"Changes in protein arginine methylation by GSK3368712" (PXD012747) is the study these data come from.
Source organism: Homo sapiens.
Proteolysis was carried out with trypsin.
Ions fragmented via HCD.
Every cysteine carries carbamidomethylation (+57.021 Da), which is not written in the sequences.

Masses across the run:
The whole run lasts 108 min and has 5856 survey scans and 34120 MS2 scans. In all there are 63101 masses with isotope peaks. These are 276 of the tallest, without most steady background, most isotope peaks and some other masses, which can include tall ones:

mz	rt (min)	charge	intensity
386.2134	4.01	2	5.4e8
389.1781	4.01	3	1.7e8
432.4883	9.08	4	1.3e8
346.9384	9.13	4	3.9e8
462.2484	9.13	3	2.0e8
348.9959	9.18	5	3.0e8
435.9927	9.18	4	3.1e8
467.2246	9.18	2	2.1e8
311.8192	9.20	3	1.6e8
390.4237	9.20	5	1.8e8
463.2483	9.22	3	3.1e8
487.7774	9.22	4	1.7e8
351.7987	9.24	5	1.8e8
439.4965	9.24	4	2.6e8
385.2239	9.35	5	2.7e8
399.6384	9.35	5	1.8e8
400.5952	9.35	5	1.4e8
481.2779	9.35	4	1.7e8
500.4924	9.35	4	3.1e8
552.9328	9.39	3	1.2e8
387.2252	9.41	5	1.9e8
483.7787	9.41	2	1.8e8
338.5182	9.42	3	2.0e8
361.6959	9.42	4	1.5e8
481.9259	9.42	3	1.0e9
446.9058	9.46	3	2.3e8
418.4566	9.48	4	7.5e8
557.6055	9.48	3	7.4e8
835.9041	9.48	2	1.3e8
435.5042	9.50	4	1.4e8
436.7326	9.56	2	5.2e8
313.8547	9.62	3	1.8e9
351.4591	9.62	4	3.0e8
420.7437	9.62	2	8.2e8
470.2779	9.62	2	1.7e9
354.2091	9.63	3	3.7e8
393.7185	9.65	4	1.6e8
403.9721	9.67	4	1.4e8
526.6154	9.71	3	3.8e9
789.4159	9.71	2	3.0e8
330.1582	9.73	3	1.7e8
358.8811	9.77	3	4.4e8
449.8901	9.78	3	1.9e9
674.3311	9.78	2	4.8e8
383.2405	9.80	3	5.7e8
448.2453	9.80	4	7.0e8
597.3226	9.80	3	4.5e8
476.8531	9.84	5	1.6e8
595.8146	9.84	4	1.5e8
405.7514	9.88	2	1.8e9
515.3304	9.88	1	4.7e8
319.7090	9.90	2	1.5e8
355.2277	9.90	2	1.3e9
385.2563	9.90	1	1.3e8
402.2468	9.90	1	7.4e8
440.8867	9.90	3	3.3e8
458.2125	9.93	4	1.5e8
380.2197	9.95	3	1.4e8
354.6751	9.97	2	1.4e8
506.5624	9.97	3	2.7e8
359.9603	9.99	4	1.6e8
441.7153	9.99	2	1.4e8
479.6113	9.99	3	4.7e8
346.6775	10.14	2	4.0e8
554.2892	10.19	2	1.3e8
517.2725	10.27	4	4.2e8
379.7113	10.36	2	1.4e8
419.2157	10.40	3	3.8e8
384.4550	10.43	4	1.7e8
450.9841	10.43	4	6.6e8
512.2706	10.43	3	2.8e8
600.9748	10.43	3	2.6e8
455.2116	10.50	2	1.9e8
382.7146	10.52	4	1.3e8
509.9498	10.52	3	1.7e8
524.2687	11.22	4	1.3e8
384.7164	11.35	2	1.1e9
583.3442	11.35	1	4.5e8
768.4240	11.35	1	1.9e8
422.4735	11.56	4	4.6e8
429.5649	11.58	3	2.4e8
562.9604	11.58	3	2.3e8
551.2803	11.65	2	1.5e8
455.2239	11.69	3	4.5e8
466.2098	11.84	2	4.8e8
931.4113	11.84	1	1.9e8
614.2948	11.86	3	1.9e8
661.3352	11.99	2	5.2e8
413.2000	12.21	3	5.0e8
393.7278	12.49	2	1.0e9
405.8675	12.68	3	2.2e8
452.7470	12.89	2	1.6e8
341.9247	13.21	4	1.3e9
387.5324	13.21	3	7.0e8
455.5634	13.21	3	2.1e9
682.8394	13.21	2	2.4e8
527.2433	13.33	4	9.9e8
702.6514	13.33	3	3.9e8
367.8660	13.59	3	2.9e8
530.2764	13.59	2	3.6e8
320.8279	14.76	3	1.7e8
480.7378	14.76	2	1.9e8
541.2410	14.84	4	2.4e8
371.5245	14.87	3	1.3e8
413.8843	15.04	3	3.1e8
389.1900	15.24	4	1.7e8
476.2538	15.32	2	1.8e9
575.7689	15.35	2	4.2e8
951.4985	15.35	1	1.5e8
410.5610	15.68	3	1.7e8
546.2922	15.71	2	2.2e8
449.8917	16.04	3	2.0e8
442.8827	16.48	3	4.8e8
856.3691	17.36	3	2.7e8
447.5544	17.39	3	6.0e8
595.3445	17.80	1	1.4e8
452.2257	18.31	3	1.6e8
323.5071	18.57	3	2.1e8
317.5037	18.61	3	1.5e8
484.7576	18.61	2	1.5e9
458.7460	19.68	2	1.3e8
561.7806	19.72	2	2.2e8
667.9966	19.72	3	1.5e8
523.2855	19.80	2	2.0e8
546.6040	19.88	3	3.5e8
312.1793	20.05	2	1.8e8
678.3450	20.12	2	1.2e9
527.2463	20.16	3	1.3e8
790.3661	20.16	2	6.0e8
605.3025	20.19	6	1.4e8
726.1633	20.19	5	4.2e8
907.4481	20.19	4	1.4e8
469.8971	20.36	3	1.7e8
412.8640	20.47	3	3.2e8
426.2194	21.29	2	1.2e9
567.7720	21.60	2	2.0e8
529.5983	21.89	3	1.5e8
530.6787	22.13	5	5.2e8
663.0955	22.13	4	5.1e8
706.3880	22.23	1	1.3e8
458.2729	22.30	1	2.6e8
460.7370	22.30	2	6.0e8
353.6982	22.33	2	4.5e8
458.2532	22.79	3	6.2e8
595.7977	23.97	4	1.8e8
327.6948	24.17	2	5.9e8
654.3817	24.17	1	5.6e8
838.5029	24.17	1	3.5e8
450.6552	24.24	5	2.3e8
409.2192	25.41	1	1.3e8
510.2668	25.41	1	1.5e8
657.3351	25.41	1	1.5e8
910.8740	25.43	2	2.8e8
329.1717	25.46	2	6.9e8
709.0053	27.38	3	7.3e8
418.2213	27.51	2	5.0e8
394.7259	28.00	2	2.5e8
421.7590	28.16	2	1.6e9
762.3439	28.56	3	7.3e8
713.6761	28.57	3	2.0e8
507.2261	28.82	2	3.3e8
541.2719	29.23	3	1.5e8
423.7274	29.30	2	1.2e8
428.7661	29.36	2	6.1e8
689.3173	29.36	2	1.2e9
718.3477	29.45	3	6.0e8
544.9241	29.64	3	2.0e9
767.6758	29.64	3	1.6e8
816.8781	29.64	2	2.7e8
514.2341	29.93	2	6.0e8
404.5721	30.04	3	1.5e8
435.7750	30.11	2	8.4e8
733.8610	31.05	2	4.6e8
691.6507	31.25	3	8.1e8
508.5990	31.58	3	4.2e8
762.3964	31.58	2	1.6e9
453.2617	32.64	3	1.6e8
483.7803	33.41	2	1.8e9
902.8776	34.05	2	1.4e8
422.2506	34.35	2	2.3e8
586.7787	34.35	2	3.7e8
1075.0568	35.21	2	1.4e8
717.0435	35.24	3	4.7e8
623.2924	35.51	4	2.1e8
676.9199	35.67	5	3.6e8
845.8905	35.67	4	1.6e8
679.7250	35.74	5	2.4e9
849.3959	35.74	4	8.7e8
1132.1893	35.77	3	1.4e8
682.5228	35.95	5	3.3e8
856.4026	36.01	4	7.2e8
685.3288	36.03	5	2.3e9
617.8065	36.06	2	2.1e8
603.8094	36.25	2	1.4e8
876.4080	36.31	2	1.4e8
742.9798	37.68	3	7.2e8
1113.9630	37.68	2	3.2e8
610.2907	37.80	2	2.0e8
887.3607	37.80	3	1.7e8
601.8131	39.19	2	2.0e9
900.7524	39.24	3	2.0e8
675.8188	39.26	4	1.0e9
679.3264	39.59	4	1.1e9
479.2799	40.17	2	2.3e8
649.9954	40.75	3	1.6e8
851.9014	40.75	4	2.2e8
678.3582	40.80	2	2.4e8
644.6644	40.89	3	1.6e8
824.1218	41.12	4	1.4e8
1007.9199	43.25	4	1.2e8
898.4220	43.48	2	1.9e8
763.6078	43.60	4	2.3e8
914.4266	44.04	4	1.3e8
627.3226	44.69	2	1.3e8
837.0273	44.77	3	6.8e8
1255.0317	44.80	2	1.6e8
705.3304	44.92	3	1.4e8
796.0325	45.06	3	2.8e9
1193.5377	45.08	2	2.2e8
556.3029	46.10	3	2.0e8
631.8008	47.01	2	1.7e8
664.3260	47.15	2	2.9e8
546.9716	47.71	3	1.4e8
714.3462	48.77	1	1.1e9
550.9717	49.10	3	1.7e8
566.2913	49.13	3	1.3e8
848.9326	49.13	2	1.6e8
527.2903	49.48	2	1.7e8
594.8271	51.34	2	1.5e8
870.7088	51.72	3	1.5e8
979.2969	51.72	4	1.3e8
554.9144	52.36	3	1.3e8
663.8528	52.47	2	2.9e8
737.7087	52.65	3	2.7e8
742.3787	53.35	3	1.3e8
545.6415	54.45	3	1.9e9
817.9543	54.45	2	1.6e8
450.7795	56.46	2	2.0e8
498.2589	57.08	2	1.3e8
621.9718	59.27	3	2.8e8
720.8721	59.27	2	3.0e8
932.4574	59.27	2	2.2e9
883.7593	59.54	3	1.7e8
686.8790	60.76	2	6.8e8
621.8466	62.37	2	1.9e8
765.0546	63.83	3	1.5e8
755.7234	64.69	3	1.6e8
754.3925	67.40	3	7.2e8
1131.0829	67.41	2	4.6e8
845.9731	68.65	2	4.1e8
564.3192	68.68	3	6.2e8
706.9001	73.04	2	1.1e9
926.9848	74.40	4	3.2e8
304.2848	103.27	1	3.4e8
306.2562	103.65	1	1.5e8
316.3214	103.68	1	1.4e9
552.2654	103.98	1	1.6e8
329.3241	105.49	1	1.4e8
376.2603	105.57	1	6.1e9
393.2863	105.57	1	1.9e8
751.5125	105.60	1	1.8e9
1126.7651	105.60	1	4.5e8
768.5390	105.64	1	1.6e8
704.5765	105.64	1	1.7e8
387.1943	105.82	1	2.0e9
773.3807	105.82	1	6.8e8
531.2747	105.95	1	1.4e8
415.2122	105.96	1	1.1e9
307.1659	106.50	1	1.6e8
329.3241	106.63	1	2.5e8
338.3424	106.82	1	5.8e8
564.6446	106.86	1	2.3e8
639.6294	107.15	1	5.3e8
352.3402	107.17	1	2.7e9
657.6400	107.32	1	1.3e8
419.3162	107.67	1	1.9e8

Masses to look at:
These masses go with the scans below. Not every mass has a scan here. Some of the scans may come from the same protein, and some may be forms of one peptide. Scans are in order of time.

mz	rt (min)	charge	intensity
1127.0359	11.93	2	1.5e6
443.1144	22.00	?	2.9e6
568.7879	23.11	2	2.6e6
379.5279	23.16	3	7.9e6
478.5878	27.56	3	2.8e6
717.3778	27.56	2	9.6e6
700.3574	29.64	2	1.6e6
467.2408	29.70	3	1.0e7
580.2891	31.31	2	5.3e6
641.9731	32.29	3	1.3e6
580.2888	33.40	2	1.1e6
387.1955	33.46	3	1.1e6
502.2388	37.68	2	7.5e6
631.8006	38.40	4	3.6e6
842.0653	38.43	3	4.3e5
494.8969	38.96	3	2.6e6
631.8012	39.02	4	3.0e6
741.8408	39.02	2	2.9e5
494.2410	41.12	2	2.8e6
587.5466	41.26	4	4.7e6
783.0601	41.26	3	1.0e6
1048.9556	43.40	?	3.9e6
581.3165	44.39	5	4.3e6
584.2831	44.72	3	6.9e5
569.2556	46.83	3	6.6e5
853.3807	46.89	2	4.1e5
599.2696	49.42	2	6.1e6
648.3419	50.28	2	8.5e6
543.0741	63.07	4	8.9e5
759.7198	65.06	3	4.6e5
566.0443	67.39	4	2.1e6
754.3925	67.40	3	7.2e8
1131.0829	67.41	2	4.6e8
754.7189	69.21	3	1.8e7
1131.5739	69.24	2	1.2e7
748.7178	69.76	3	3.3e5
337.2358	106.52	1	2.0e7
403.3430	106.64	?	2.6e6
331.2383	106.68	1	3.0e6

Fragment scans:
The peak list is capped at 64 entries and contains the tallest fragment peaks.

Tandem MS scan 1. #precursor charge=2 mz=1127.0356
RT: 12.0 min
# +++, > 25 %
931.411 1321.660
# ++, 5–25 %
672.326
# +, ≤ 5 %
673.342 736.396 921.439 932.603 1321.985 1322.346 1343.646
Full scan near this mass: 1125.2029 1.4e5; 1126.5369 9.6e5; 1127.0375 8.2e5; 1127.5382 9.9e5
Proposed sequence: unidentified

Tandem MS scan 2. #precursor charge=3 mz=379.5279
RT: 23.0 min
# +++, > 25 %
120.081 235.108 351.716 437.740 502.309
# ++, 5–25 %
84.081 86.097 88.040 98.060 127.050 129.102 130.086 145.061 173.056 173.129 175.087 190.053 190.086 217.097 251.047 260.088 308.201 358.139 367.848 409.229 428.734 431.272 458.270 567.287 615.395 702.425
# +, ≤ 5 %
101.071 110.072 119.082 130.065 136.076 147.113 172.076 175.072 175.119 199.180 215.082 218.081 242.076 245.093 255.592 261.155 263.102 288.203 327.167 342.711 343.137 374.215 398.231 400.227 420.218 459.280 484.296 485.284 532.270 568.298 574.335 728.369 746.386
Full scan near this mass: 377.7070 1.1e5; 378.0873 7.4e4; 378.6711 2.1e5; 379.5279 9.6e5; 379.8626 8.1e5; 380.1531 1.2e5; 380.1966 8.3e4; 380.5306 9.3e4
Proposed sequence: DFGDSLAR[Methyl]GGK, 0.99
Protein: Intermembrane lipid transfer protein VPS13C (VPS13C, Q709C8)
Fragment matches:
147.11: y1+
261.16: y3+
431.27: y4+
502.31: y5+
615.40: y6+
308.20: y6++
702.43: y7+
351.72: y7++
409.23: y8++
437.74: y9++
263.10: b2+
129.10: y1-H2O+
130.09: y1-NH3+
485.28: y5-NH3+
342.71: y7-H2O++
400.23: y8-H2O++
428.73: y9-H2O++
245.09: b2-H2O+
88.04: a1+
235.11: a2+
145.06: internal-GD-CO
173.06: internal-GD
242.08: internal-GDS-H2O
260.09: internal-GDS
84.08: imm. K-NH3
86.10: imm. L/I
120.08: imm. F

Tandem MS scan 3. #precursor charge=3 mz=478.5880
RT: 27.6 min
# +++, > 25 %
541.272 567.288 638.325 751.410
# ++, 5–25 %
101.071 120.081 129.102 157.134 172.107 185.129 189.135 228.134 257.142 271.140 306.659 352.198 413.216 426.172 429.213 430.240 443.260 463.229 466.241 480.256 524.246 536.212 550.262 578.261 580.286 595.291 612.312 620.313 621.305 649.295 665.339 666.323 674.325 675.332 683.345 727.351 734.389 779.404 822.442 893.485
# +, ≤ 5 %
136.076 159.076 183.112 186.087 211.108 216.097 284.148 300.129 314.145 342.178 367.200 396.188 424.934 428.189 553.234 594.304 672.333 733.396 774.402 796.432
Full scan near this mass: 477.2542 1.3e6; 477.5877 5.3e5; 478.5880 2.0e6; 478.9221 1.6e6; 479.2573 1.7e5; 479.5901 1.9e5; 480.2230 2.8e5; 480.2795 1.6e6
Proposed sequence: LNGQQAALASQYR[Methyl], 0.99
Protein: Protein PRRC2C (PRRC2C, Q9Y520)
Fragment matches:
189.14: y1+
352.20: y2+
480.26: y3+
567.29: y4+
284.15: y4++
638.33: y5+
751.41: y6+
822.44: y7+
893.49: y8+
228.13: b2+
413.22: b4+
541.27: b5+
612.31: b6+
683.35: b7+
796.43: b8+
172.11: y1-NH3+
463.23: y3-NH3+
550.26: y4-NH3+
620.31: y5-H2O+
621.31: y5-NH3+
733.40: y6-H2O+
734.39: y6-NH3+
367.20: y6-H2O++
211.11: b2-NH3+
396.19: b4-NH3+
524.25: b5-NH3+
594.30: b6-H2O+
665.34: b7-H2O+
666.32: b7-NH3+
779.40: b8-NH3+
157.13: internal-AL-CO
159.08: internal-AS
185.13: internal-AL
186.09: internal-GQ
216.10: internal-SQ
271.14: internal-QAA
300.13: internal-NGQ
314.15: internal-GQQ
428.19: internal-NGQQ
101.07: imm. Q
136.08: imm. Y

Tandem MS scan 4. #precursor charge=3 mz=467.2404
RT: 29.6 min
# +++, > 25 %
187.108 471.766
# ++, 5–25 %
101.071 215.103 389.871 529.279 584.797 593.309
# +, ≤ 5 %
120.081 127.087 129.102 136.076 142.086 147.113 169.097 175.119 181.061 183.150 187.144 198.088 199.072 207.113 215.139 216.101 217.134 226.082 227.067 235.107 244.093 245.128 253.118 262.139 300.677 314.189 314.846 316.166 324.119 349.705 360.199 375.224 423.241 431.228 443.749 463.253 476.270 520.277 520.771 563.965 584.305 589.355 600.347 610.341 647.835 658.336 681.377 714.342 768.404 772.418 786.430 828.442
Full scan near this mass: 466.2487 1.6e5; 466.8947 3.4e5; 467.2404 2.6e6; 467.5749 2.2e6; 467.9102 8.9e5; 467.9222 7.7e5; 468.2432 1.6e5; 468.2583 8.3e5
Proposed sequence: DVQDPFAPR[Methyl]GQR, 0.99
Protein: Transcription elongation factor A protein-like 3 (TCEAL3, Q969E4) (or a close relative)
Fragment matches:
175.12: y1+
360.20: y3+
314.19: y5++
349.71: y6++
423.24: y7++
471.77: y8++
529.28: y9++
593.31: y10++
215.10: b2+
610.34: y5-NH3+
681.38: y6-NH3+
828.44: y7-NH3+
463.25: y8-NH3++
520.28: y9-H2O++
584.31: y10-H2O++
584.80: y10-NH3++
187.11: a2+
169.10: internal-AP
217.13: internal-PF-CO
244.09: internal-QD
245.13: internal-PF
316.17: internal-PFA
101.07: imm. Q
120.08: imm. F

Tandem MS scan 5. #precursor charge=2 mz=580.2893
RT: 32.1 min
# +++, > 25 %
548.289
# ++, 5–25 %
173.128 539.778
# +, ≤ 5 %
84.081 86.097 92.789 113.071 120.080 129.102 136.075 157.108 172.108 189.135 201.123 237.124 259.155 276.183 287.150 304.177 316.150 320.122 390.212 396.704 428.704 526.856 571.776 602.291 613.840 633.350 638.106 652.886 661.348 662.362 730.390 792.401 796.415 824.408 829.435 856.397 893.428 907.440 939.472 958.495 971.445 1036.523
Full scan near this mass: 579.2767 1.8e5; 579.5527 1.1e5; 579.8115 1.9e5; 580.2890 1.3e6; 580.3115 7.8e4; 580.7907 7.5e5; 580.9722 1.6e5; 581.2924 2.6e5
Proposed sequence: RFPPYYM[Oxidation]R[Methyl], 0.90
Protein: Y-box-binding protein 1 (YBX1, P67809)
Fragment matches:
189.14: y1+
856.40: y6+
428.70: y6++
304.18: b2+
661.35: b5+
824.41: b6+
971.45: b7+
172.11: y1-NH3+
792.40: y6-CH4SO+
396.70: y6-CH4SO++
939.47: y7-CH4SO+
287.15: b2-NH3+
907.44: b7-CH4SO+
276.18: a2+
633.35: a5+
796.42: a6+
548.29: precursor-CH4SO++
571.78: precursor-NH3++
120.08: imm. F
136.08: imm. Y

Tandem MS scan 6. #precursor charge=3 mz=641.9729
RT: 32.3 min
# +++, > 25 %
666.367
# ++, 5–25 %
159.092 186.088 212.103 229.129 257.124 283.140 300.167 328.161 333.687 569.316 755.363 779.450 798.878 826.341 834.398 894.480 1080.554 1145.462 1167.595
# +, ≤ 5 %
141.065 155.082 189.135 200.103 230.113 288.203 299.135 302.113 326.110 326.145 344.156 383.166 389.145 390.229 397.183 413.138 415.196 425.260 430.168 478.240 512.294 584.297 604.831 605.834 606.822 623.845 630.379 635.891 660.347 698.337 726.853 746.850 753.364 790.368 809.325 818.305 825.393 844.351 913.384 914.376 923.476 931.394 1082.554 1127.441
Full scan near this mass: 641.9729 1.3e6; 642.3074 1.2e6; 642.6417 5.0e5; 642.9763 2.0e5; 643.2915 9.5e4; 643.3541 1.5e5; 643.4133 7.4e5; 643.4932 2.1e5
Proposed sequence: AGGAASGGGGNSWDLPGSHVR[Methyl], 0.99
Protein: Ribose-5-phosphate isomerase (RPIA, P49247)
Fragment matches:
189.14: y1+
288.20: y2+
425.26: y3+
512.29: y4+
569.32: y5+
666.37: y6+
333.69: y6++
779.45: y7+
390.23: y7++
894.48: y8+
1080.55: y9+
1167.60: y10+
584.30: y10++
698.34: y13++
726.85: y14++
755.36: y15++
798.88: y16++
834.40: y17++
186.09: b3+
257.12: b4+
328.16: b5+
415.20: b6+
844.35: b12+
1145.46: b14+
746.85: y15-NH3++
790.37: y16-NH3++
825.39: y17-H2O++
397.18: b6-H2O+
826.34: b12-H2O+
1127.44: b14-H2O+
229.13: a4+
300.17: a5+
155.08: internal-PG
200.10: internal-GAA
212.10: internal-AAS-H2O
230.11: internal-AAS
302.11: internal-WD
389.15: internal-SWD
478.24: internal-PGSHV
159.09: imm. W

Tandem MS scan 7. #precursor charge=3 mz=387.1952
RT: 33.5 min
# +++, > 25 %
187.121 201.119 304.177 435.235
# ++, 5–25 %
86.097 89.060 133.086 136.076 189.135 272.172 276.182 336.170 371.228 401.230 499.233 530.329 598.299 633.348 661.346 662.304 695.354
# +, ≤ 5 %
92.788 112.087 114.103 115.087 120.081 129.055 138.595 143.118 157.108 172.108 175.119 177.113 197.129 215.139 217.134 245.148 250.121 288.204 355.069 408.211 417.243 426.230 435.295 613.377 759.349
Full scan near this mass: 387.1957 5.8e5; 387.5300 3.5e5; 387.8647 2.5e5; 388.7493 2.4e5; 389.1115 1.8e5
The same neutral mass as scan 5, in a different charge state. Shared peaks include scan 5's b2+, b5+ and y1+.
Proposed sequence: RFPPYYM[Oxidation]R[Methyl], 0.99
Protein: Y-box-binding protein 1 (YBX1, P67809)
Fragment matches:
189.14: y1+
336.17: y2+
499.23: y3+
250.12: y3++
662.30: y4+
759.35: y5+
304.18: b2+
401.23: b3+
201.12: b3++
661.35: b5+
172.11: y1-NH3+
272.17: y2-CH4SO+
435.24: y3-CH4SO+
598.30: y4-CH4SO+
695.35: y5-CH4SO+
276.18: a2+
633.35: a5+
112.09: imm. R-NH3
120.08: imm. F
136.08: imm. Y

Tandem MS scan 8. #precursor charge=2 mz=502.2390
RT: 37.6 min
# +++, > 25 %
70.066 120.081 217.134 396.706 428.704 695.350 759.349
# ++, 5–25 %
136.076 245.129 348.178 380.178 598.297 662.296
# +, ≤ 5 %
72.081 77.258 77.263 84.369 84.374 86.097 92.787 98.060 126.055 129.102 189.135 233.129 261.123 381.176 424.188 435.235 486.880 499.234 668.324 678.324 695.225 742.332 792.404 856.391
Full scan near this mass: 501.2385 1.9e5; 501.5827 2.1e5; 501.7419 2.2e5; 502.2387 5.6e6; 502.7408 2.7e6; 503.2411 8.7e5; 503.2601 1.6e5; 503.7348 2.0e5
Against scan 7, the neutral mass is about 156.10 Da lighter. Shared peaks include scan 7's y1+, y3+, y4+ and y5+. Moved by the same mass: that scan's b3+ to 245.13 (b2+ here).
Proposed sequence: FPPYYM[Oxidation]R[Methyl], 0.99
Protein: Y-box-binding protein 1 (YBX1, P67809)
Fragment matches:
189.14: y1+
499.23: y3+
662.30: y4+
759.35: y5+
380.18: y5++
428.70: y6++
245.13: b2+
435.24: y3-CH4SO+
598.30: y4-CH4SO+
695.35: y5-CH4SO+
348.18: y5-CH4SO++
792.40: y6-CH4SO+
396.71: y6-CH4SO++
217.13: a2+
233.13: internal-PY-CO
261.12: internal-PY
424.19: internal-PYY
70.07: imm. P
120.08: imm. F
136.08: imm. Y

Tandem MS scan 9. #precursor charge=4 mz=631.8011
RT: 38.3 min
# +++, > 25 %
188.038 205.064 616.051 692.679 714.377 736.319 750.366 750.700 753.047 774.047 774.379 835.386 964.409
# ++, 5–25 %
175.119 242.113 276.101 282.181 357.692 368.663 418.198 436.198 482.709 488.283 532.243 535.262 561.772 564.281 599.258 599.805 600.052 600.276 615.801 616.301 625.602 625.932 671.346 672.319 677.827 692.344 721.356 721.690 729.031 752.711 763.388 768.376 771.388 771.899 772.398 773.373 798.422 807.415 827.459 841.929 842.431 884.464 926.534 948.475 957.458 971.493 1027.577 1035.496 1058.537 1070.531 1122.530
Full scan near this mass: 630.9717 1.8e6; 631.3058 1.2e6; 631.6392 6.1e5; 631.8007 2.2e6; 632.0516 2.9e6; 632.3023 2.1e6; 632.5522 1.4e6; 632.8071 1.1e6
Proposed sequence: GM[Oxidation]ASSPGR[Methyl]GGISWQSSIVHYM[Oxidation]NR, 0.99
Protein: Chromobox protein homolog 2 (CBX2, Q14781)
Fragment matches:
175.12: y1+
436.20: y3+
599.26: y4+
736.32: y5+
368.66: y5++
835.39: y6+
418.20: y6++
948.48: y7+
1035.50: y8+
1122.53: y9+
561.77: y9++
692.34: y18+++
721.36: y19+++
750.37: y20+++
774.05: y21+++
205.06: b2+
276.10: b3+
535.26: y4-CH4SO+
672.32: y5-CH4SO+
771.39: y6-CH4SO+
1058.54: y9-CH4SO+
615.80: precursor-CH4SO++++
242.11: internal-SPG
616.05: precursor-CH4SO++++ isotope
616.30: precursor-CH4SO++++ 2nd isotope
692.68: y18+++ isotope
721.69: y19+++ isotope
750.70: y20+++ isotope
774.38: y21+++ isotope

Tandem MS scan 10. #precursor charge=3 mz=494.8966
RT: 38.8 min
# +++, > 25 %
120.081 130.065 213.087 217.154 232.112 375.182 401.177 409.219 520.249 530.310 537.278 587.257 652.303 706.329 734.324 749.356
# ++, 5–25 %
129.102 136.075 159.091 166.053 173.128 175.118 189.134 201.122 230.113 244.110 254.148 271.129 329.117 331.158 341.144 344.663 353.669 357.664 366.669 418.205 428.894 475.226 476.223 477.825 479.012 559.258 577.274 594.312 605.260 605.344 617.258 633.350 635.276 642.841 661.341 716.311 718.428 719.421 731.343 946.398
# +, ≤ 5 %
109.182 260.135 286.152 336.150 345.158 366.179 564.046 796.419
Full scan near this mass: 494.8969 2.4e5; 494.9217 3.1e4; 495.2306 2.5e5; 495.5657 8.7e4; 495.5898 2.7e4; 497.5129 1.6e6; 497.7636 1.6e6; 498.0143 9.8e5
Proposed sequence: ERDWFPDQGYR[Methyl], 0.99
Protein: Protein PRRC2C (PRRC2C, Q9Y520)
Fragment matches:
189.13: y1+
409.22: y3+
537.28: y4+
652.30: y5+
749.36: y6+
375.18: y6++
286.15: b2+
401.18: b3+
587.26: b4+
734.32: b5+
946.40: b7+
520.25: y4-NH3+
635.28: y5-NH3+
731.34: y6-H2O+
366.18: y6-H2O++
366.67: y6-NH3++
716.31: b5-H2O+
559.26: a4+
706.33: a5+
213.09: internal-PD
341.14: internal-PDQ
120.08: imm. F
136.08: imm. Y
159.09: imm. W

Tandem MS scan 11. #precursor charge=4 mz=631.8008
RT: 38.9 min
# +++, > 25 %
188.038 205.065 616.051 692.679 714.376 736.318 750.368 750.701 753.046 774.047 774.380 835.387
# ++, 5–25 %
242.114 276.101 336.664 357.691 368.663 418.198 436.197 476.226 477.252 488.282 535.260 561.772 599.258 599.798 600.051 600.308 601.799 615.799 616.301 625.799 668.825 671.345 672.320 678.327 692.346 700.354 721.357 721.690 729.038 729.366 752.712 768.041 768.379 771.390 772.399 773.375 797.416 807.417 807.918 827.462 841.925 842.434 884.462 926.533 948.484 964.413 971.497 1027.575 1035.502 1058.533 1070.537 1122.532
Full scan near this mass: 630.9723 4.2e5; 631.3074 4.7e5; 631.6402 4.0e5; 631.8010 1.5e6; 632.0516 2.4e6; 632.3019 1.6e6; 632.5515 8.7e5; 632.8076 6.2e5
Same precursor as scan 9. The peaks in common include that scan's y6++, y8+, y9+, y9++, y18+++, y19+++, y20+++ and y21+++.
Proposed sequence: GM[Oxidation]ASSPGR[Methyl]GGISWQSSIVHYM[Oxidation]NR, 0.99
Protein: Chromobox protein homolog 2 (CBX2, Q14781)
Fragment matches:
436.20: y3+
599.26: y4+
736.32: y5+
368.66: y5++
835.39: y6+
418.20: y6++
1035.50: y8+
1122.53: y9+
561.77: y9++
625.80: y10++
692.35: y18+++
721.36: y19+++
750.37: y20+++
774.05: y21+++
205.07: b2+
276.10: b3+
535.26: y4-CH4SO+
672.32: y5-CH4SO+
336.66: y5-CH4SO++
771.39: y6-CH4SO+
1058.53: y9-CH4SO+
615.80: precursor-CH4SO++++
242.11: internal-SPG
616.05: precursor-CH4SO++++ isotope
616.30: precursor-CH4SO++++ 2nd isotope
692.68: y18+++ isotope
721.69: y19+++ isotope
750.70: y20+++ isotope
772.40: y6-CH4SO+ isotope
774.38: y21+++ isotope

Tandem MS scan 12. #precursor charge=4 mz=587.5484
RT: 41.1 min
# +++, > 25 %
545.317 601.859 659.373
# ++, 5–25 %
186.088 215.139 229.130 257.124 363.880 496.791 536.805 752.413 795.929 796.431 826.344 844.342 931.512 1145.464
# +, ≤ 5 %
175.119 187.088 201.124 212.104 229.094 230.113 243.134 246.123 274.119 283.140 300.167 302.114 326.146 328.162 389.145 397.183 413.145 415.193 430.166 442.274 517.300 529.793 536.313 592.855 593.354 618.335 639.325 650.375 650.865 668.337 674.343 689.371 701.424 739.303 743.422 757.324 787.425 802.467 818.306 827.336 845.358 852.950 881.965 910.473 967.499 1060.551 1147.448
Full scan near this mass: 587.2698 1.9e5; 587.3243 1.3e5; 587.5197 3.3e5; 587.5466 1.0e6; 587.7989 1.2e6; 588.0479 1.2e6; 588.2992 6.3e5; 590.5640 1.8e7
Relative to scan 6, this peptide measures about 423.27 Da heavier. Recurring here: scan 6's b3+, b4+, b5+, b6+ and b14+. Shifted by that mass, divided by the ion's charge: scan 6's y6++ to 545.32 (y10++ here), y7++ to 601.86 (y11++ here), y10++ to 795.93 (y14++ here).
Proposed sequence: AGGAASGGGGNSWDLPGSHVR[Methyl]LPGR, 0.98
Protein: Ribose-5-phosphate isomerase (RPIA, P49247)
Fragment matches:
175.12: y1+
442.27: y4+
496.79: y9++
545.32: y10++
363.88: y10+++
601.86: y11++
659.37: y12++
752.41: y13++
795.93: y14++
852.95: y15++
186.09: b3+
257.12: b4+
328.16: b5+
415.19: b6+
757.32: b11+
1145.46: b14+
536.31: y10-H2O++
536.81: y10-NH3++
592.86: y11-H2O++
650.87: y12-NH3++
397.18: b6-H2O+
826.34: b12-H2O+
827.34: b12-NH3+
229.13: a4+
300.17: a5+
212.10: internal-AAS-H2O
229.09: internal-GGN
230.11: internal-AAS
246.12: internal-SW-CO
274.12: internal-SW
302.11: internal-WD
389.15: internal-SWD
796.43: y14++ isotope

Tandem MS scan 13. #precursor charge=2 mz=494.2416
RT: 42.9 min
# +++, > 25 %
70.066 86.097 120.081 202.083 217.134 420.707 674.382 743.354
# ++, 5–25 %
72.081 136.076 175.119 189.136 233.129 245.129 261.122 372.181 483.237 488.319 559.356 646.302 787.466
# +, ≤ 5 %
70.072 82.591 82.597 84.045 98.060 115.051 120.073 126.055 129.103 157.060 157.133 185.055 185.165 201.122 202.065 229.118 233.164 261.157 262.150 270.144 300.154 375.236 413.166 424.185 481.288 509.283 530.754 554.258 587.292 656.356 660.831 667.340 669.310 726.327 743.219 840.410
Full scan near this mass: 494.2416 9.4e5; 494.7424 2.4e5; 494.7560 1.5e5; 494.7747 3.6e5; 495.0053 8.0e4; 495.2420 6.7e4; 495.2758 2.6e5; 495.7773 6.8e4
Against scan 8, this peptide measures about 15.99 Da lighter. The peaks in common include scan 8's b2+ and y1+. Shifted by that mass, divided by the ion's charge: that scan's y3+ to 483.24, y4+ to 646.30, y5+ to 743.35, y5++ to 372.18, y6++ to 420.71.
Proposed sequence: FPPYYMR[Methyl], 0.99
Protein: Y-box-binding protein 1 (YBX1, P67809)
Fragment matches:
189.14: y1+
483.24: y3+
646.30: y4+
743.35: y5+
372.18: y5++
840.41: y6+
420.71: y6++
245.13: b2+
726.33: y5-NH3+
217.13: a2+
233.13: internal-PY-CO
261.12: internal-PY
424.19: internal-PYY
70.07: imm. P
120.08: imm. F
136.08: imm. Y

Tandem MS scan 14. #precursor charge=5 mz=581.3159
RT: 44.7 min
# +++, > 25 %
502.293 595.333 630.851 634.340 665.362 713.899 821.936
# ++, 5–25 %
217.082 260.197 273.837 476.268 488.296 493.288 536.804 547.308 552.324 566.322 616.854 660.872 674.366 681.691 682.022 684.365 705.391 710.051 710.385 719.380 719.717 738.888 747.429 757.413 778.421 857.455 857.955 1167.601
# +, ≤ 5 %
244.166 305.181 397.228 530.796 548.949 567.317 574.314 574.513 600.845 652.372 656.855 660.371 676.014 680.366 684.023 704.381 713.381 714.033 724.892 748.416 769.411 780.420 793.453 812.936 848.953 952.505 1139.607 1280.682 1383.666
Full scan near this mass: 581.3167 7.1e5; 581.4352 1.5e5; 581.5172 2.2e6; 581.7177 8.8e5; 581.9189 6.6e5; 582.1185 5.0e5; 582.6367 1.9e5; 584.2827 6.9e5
Proposed sequence: GLR[Dimethyl]GRGPPPSWASEPERPSILSASELK, 0.40 / GLRGR[Dimethyl]GPPPSWASEPERPSILSASELK, 0.40
Protein: Protein PRRC2C (PRRC2C, Q9Y520)
Fragment matches for the leading candidate:
260.20: y2+
476.27: y4+
547.31: y5+
634.34: y6+
747.43: y7+
600.85: y11++
713.90: y13++
778.42: y14++
821.94: y15++
857.46: y16++
273.84: b8+++
502.29: b10++
595.33: b11++
397.23: b11+++
630.85: b12++
674.37: b13++
738.89: b14++
681.69: b19+++
719.38: b20+++
656.86: y12-NH3++
705.39: y13-NH3++
769.41: y14-H2O++
812.94: y15-H2O++
493.29: b10-H2O++
217.08: internal-SE
682.02: b19+++ isotope
719.72: b20+++ isotope
857.96: y16++ isotope

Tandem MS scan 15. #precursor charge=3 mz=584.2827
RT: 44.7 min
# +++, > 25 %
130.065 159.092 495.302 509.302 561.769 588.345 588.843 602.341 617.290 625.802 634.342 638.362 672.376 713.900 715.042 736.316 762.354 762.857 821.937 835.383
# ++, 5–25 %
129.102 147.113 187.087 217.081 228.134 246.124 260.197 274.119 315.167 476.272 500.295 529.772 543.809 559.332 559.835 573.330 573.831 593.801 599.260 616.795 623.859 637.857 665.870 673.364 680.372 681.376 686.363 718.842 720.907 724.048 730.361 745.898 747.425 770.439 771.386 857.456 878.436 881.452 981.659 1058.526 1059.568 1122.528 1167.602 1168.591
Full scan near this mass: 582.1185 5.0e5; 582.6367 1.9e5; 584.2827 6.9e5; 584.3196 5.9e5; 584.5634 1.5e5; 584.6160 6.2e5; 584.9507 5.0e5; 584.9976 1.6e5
Against scan 11, this peptide measures about 773.35 Da lighter. The peaks in common include that scan's y4+, y5+, y6+, y9+, y9++ and y10++.
Proposed sequence: GGISWQSSIVHYM[Oxidation]NR, 0.99
Protein: Chromobox protein homolog 2 (CBX2, Q14781)
Fragment matches:
599.26: y4+
736.32: y5+
835.38: y6+
1122.53: y9+
561.77: y9++
625.80: y10++
718.84: y11++
762.35: y12++
228.13: b3+
315.17: b4+
771.39: y6-CH4SO+
529.77: y9-CH4SO++
593.80: y10-CH4SO++
616.80: y10-H2O++
617.29: y10-NH3++
730.36: y12-CH4SO++
159.09: imm. W
762.86: y12++ isotope

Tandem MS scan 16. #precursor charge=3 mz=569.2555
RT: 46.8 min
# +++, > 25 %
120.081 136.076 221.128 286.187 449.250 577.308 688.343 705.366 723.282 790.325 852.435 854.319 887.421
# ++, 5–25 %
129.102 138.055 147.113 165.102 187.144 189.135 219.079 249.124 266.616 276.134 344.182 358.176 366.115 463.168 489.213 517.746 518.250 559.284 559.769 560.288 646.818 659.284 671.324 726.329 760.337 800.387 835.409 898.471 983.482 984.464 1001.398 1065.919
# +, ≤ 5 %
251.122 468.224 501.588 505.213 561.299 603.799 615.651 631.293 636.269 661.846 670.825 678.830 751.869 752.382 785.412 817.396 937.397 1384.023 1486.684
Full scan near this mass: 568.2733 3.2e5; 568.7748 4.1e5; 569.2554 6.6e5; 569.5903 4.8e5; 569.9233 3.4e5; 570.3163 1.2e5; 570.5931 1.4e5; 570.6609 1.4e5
Proposed sequence: AM[Oxidation]M[Oxidation]PPYMFQQYPR[Methyl], 0.99
Protein: Protein PRRC2C (PRRC2C, Q9Y520)
Fragment matches:
189.14: y1+
286.19: y2+
449.25: y3+
577.31: y4+
705.37: y5+
852.44: y6+
983.48: y7+
670.83: y10++
219.08: b2+
366.12: b3+
463.17: b4+
723.28: b6+
854.32: b7+
1001.40: b8+
560.29: y4-NH3+
688.34: y5-NH3+
835.41: y6-NH3+
659.28: b6-CH4SO+
790.33: b7-CH4SO+
937.40: b8-CH4SO+
276.13: internal-FQ
358.18: internal-PPY
489.21: internal-PPYM
505.21: internal-M[Oxidation]PPY
120.08: imm. F
136.08: imm. Y
671.32: y10++ isotope

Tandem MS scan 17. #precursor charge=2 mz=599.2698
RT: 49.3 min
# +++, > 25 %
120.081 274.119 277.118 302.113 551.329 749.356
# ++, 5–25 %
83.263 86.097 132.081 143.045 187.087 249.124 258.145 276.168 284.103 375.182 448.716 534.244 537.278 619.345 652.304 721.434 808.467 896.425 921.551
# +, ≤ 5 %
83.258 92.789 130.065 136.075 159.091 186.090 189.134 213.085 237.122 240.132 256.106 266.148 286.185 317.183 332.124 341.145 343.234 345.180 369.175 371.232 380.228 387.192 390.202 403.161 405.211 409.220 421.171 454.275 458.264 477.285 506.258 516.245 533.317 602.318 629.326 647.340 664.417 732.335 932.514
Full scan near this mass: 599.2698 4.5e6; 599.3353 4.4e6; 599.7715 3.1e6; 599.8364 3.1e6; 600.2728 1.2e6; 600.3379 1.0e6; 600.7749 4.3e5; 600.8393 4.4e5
Against scan 10, the neutral mass is about 285.14 Da lighter. Recurring here: scan 10's y1+, y3+, y4+, y5+, y6+ and y6++. Moved by the same mass: that scan's b4+ to 302.11 (b2+ here).
Proposed sequence: DWFPDQGYR[Methyl], 0.95
Protein: Protein PRRC2C (PRRC2C, Q9Y520)
Fragment matches:
189.13: y1+
409.22: y3+
537.28: y4+
652.30: y5+
749.36: y6+
375.18: y6++
896.43: y7+
448.72: y7++
302.11: b2+
732.34: y6-NH3+
284.10: b2-H2O+
274.12: a2+
213.09: internal-PD
341.15: internal-PDQ
120.08: imm. F
136.08: imm. Y
159.09: imm. W

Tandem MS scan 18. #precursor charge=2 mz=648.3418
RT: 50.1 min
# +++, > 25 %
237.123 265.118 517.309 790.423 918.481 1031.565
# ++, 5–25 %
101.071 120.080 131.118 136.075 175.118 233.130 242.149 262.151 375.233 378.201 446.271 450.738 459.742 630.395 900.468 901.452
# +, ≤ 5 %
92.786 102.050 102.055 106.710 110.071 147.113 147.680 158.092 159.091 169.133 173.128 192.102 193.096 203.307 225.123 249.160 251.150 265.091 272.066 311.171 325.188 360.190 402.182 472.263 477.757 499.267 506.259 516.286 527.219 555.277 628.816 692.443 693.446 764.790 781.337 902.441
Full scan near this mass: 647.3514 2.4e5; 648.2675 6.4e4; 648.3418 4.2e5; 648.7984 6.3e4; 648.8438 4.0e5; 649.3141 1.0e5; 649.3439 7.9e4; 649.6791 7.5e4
Proposed sequence: TYIQCIAAISR, 0.99
Protein: Cullin-associated NEDD8-dissociated protein 1 (CAND1, Q86VP6)
Fragment matches:
175.12: y1+
262.15: y2+
375.23: y3+
446.27: y4+
517.31: y5+
630.40: y6+
790.42: y7+
918.48: y8+
459.74: y8++
1031.57: y9+
516.29: y9++
265.12: b2+
378.20: b3+
506.26: b4+
158.09: y1-NH3+
900.47: y8-H2O+
901.45: y8-NH3+
450.74: y8-H2O++
360.19: b3-H2O+
237.12: a2+
242.15: internal-IQ
402.18: internal-IQC
101.07: imm. Q
136.08: imm. Y

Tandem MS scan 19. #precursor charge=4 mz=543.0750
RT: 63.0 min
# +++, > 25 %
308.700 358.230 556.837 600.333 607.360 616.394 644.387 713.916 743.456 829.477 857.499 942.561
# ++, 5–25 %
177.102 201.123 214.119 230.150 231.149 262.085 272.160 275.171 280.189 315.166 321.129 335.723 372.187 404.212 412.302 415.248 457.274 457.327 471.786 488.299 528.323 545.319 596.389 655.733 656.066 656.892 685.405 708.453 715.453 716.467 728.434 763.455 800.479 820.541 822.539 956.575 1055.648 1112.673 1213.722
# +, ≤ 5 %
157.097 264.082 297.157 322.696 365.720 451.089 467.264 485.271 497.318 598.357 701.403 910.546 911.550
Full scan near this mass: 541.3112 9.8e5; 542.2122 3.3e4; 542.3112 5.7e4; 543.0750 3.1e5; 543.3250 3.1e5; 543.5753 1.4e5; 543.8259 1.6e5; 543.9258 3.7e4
Proposed sequence: GFLR[Methyl]GVVGGVTGIITKPVEGAK, 0.99
Protein: Intermembrane lipid transfer protein VPS13C (VPS13C, Q709C8)
Fragment matches:
275.17: y3+
404.21: y4+
600.33: y6+
728.43: y7+
829.48: y8+
415.25: y8++
942.56: y9+
471.79: y9++
1055.65: y10+
528.32: y10++
1112.67: y11+
556.84: y11++
1213.72: y12+
607.36: y12++
656.89: y13++
685.41: y14++
457.27: y14+++
713.92: y15++
763.46: y16++
655.73: y20+++
488.30: b4+
545.32: b5+
644.39: b6+
322.70: b6++
743.46: b7+
800.48: b8+
857.50: b9+
956.58: b10+
201.12: y2-NH3+
485.27: y5-H2O+
598.36: y12-H2O++
177.10: a2+
616.39: a6+
157.10: internal-GV
214.12: internal-VGG
230.15: internal-TK
272.16: internal-TGI
315.17: internal-GGVT
656.07: y20+++ isotope

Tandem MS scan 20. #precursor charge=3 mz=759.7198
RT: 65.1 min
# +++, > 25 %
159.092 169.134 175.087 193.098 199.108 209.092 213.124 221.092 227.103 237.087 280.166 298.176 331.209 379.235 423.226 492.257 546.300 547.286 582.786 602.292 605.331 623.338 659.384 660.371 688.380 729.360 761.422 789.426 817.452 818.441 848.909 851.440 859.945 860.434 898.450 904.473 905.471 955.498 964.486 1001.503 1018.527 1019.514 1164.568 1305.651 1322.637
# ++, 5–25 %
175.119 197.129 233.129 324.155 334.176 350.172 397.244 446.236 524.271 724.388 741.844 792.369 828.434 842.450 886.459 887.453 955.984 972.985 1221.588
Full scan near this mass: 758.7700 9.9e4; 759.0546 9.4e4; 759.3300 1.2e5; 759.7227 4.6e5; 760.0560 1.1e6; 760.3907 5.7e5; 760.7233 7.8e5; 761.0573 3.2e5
Proposed sequence: none found

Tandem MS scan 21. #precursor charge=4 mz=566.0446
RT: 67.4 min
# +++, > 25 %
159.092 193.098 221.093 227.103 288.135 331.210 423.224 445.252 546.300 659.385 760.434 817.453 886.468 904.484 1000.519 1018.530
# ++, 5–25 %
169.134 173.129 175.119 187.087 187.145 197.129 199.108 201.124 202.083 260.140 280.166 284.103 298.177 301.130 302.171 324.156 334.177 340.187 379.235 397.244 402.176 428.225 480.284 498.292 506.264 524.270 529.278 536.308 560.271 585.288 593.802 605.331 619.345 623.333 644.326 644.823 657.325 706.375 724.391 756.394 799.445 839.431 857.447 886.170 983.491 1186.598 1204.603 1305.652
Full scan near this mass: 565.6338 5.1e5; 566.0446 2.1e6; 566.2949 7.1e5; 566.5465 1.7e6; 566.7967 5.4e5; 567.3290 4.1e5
Proposed sequence: GYLPEPVTVTWNSGTLTNGVR, 0.99
Fragment matches:
175.12: y1+
331.21: y3+
445.25: y4+
546.30: y5+
659.39: y6+
760.43: y7+
817.45: y8+
904.48: y9+
1018.53: y10+
1204.60: y11+
1305.65: y12+
221.09: b2+
334.18: b3+
560.27: b5+
657.33: b6+
756.39: b7+
857.45: b8+
428.23: y4-NH3+
529.28: y5-NH3+
799.45: y8-H2O+
886.47: y9-H2O+
1000.52: y10-H2O+
1186.60: y11-H2O+
593.80: y11-H2O++
644.33: y12-H2O++
644.82: y12-NH3++
839.43: b8-H2O+
193.10: a2+
169.13: internal-PV-CO
173.13: internal-VT-CO
197.13: internal-PV
199.11: internal-PE-CO
201.12: internal-VT
202.08: internal-NS
227.10: internal-PE
260.14: internal-TW-CO
280.17: internal-PVT-H2O
288.14: internal-TW
298.18: internal-PVT
301.13: internal-WN
302.17: internal-TVT
324.16: internal-PEP
340.19: internal-LPE
397.24: internal-PVTV
402.18: internal-TWN
423.22: internal-PEPV
498.29: internal-PVTVT
524.27: internal-PEPVT
159.09: imm. W

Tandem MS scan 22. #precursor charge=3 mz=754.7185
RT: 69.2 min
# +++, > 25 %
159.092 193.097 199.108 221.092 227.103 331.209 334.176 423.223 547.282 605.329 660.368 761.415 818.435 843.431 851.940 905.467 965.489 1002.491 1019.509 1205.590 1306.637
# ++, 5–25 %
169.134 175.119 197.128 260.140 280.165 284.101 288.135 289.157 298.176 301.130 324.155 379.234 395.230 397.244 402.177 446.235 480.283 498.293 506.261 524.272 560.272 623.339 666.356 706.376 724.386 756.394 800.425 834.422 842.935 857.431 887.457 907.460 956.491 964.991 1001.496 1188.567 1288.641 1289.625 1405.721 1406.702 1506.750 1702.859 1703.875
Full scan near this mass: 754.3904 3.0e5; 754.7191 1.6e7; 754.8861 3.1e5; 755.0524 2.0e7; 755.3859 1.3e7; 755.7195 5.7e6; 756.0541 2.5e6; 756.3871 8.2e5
Relative to scan 21, the neutral mass is about 0.98 Da heavier. Shared peaks include scan 21's b2+, b3+, b5+, b7+, y1+ and y3+. Shifted by that mass: that scan's y4+ to 446.24, y5+ to 547.28, y6+ to 660.37, y7+ to 761.42, y8+ to 818.44.
Proposed sequence: GYLPEPVTVTWNSGTLTN[Deamidated]GVR, 0.99
Fragment matches:
175.12: y1+
331.21: y3+
446.24: y4+
547.28: y5+
660.37: y6+
761.42: y7+
818.44: y8+
905.47: y9+
1019.51: y10+
1205.59: y11+
1306.64: y12+
1506.75: y14+
851.94: y16++
964.99: y18++
221.09: b2+
334.18: b3+
560.27: b5+
756.39: b7+
800.43: y8-H2O+
887.46: y9-H2O+
1001.50: y10-H2O+
1002.49: y10-NH3+
1188.57: y11-NH3+
842.94: y16-H2O++
843.43: y16-NH3++
907.46: y17-H2O++
193.10: a2+
169.13: internal-PV-CO
197.13: internal-PV
199.11: internal-PE-CO
227.10: internal-PE
260.14: internal-TW-CO
280.17: internal-PVT-H2O
288.14: internal-TW
298.18: internal-PVT
301.13: internal-WN
324.16: internal-PEP
397.24: internal-PVTV
402.18: internal-TWN
423.22: internal-PEPV
498.29: internal-PVTVT
524.27: internal-PEPVT
623.34: internal-PEPVTV
159.09: imm. W
965.49: y18++ isotope

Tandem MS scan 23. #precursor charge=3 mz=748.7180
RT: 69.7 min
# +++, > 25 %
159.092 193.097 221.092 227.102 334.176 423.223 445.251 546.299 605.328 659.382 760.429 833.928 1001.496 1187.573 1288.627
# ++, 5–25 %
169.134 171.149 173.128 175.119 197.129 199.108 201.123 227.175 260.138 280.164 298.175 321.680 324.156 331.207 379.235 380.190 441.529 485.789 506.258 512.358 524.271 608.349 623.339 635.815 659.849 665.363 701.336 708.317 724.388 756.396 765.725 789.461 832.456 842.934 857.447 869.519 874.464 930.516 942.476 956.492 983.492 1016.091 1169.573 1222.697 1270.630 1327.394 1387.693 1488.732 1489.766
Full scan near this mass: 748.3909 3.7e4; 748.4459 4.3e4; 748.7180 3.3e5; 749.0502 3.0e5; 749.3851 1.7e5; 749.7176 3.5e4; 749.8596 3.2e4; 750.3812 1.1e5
Against scan 21, this peptide measures about 17.02 Da lighter. The peaks in common include that scan's b7+, b8+, y1+, y3+, y4+, y5+, y6+ and y7+. Moved by the same mass: that scan's y10+ to 1001.50, y11+ to 1187.57, y12+ to 1288.63.
Proposed sequence: GYLPEPVTVTWN[Ammonia-loss]SGTLTNGVR, 0.70
Fragment matches:
175.12: y1+
331.21: y3+
445.25: y4+
546.30: y5+
659.38: y6+
760.43: y7+
1001.50: y10+
1187.57: y11+
1288.63: y12+
1387.69: y13+
1488.73: y14+
842.93: y16++
221.09: b2+
334.18: b3+
756.40: b7+
857.45: b8+
956.49: b9+
321.68: y6-NH3++
983.49: y10-H2O+
1169.57: y11-H2O+
1270.63: y12-H2O+
635.82: y12-H2O++
833.93: y16-H2O++
193.10: a2+
169.13: internal-PV-CO
173.13: internal-VT-CO
197.13: internal-PV
199.11: internal-PE-CO
201.12: internal-VT
227.10: internal-PE
280.16: internal-PVT-H2O
298.18: internal-PVT
324.16: internal-PEP
423.22: internal-PEPV
524.27: internal-PEPVT
623.34: internal-PEPVTV
159.09: imm. W

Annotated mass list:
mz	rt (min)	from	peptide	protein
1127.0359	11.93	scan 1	no label	-
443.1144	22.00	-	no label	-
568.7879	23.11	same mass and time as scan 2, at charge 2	DFGDSLAR[Methyl]GGK	VPS13C
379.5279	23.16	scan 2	DFGDSLAR[Methyl]GGK	VPS13C
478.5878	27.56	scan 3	LNGQQAALASQYR[Methyl]	PRRC2C
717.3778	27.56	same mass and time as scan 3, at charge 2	LNGQQAALASQYR[Methyl]	PRRC2C
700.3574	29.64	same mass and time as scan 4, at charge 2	DVQDPFAPR[Methyl]GQR	TCEAL3 (or a close relative)
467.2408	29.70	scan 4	DVQDPFAPR[Methyl]GQR	TCEAL3 (or a close relative)
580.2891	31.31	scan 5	RFPPYYM[Oxidation]R[Methyl]	YBX1
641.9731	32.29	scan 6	AGGAASGGGGNSWDLPGSHVR[Methyl]	RPIA
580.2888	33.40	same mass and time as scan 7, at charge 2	RFPPYYM[Oxidation]R[Methyl]	YBX1
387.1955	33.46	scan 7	RFPPYYM[Oxidation]R[Methyl]	YBX1
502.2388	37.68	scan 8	FPPYYM[Oxidation]R[Methyl]	YBX1
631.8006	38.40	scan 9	GM[Oxidation]ASSPGR[Methyl]GGISWQSSIVHYM[Oxidation]NR	CBX2
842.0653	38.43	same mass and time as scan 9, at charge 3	GM[Oxidation]ASSPGR[Methyl]GGISWQSSIVHYM[Oxidation]NR	CBX2
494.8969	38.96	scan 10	ERDWFPDQGYR[Methyl]	PRRC2C
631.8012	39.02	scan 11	GM[Oxidation]ASSPGR[Methyl]GGISWQSSIVHYM[Oxidation]NR	CBX2
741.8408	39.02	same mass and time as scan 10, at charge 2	ERDWFPDQGYR[Methyl]	PRRC2C
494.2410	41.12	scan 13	FPPYYMR[Methyl]	YBX1
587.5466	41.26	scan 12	AGGAASGGGGNSWDLPGSHVR[Methyl]LPGR	RPIA
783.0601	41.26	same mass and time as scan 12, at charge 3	AGGAASGGGGNSWDLPGSHVR[Methyl]LPGR	RPIA
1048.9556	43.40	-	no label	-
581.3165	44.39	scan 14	GLR[Dimethyl]GRGPPPSWASEPERPSILSASELK (site uncertain)	PRRC2C
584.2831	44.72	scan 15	GGISWQSSIVHYM[Oxidation]NR	CBX2
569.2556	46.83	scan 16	AM[Oxidation]M[Oxidation]PPYMFQQYPR[Methyl]	PRRC2C
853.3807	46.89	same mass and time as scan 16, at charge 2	AM[Oxidation]M[Oxidation]PPYMFQQYPR[Methyl]	PRRC2C
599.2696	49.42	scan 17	DWFPDQGYR[Methyl]	PRRC2C
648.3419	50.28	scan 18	TYIQCIAAISR	CAND1
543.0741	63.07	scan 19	GFLR[Methyl]GVVGGVTGIITKPVEGAK	VPS13C
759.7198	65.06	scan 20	no label	-
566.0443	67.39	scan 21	GYLPEPVTVTWNSGTLTNGVR	-
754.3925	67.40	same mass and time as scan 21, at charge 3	GYLPEPVTVTWNSGTLTNGVR	-
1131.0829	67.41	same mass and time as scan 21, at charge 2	GYLPEPVTVTWNSGTLTNGVR	-
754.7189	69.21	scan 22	GYLPEPVTVTWNSGTLTN[Deamidated]GVR	-
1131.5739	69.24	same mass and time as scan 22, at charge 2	GYLPEPVTVTWNSGTLTN[Deamidated]GVR	-
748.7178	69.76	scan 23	GYLPEPVTVTWN[Ammonia-loss]SGTLTNGVR (uncertain)	-
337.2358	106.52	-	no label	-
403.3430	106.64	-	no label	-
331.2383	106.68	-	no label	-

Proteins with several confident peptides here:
- Scans 2 and 19: 2 peptides of Intermembrane lipid transfer protein VPS13C (VPS13C, Q709C8). These scans cover residues 3512-3544 of its 3753 residues.
- Scans 3, 10, 14, 16 and 17: 5 peptides of Protein PRRC2C (PRRC2C, Q9Y520). These scans cover residues 230-255, 277-303 and 1176-1186 of its 2896 residues.
- Scans 5, 7, 8 and 13: 2 peptides of Y-box-binding protein 1 (YBX1, P67809). These scans cover residues 192-199 of its 324 residues.
- Scans 6 and 12: 2 peptides of Ribose-5-phosphate isomerase (RPIA, P49247). These scans cover residues 22-46 of its 311 residues.
- Scans 9, 11 and 15: 2 peptides of Chromobox protein homolog 2 (CBX2, Q14781). These scans cover residues 240-262 of its 532 residues.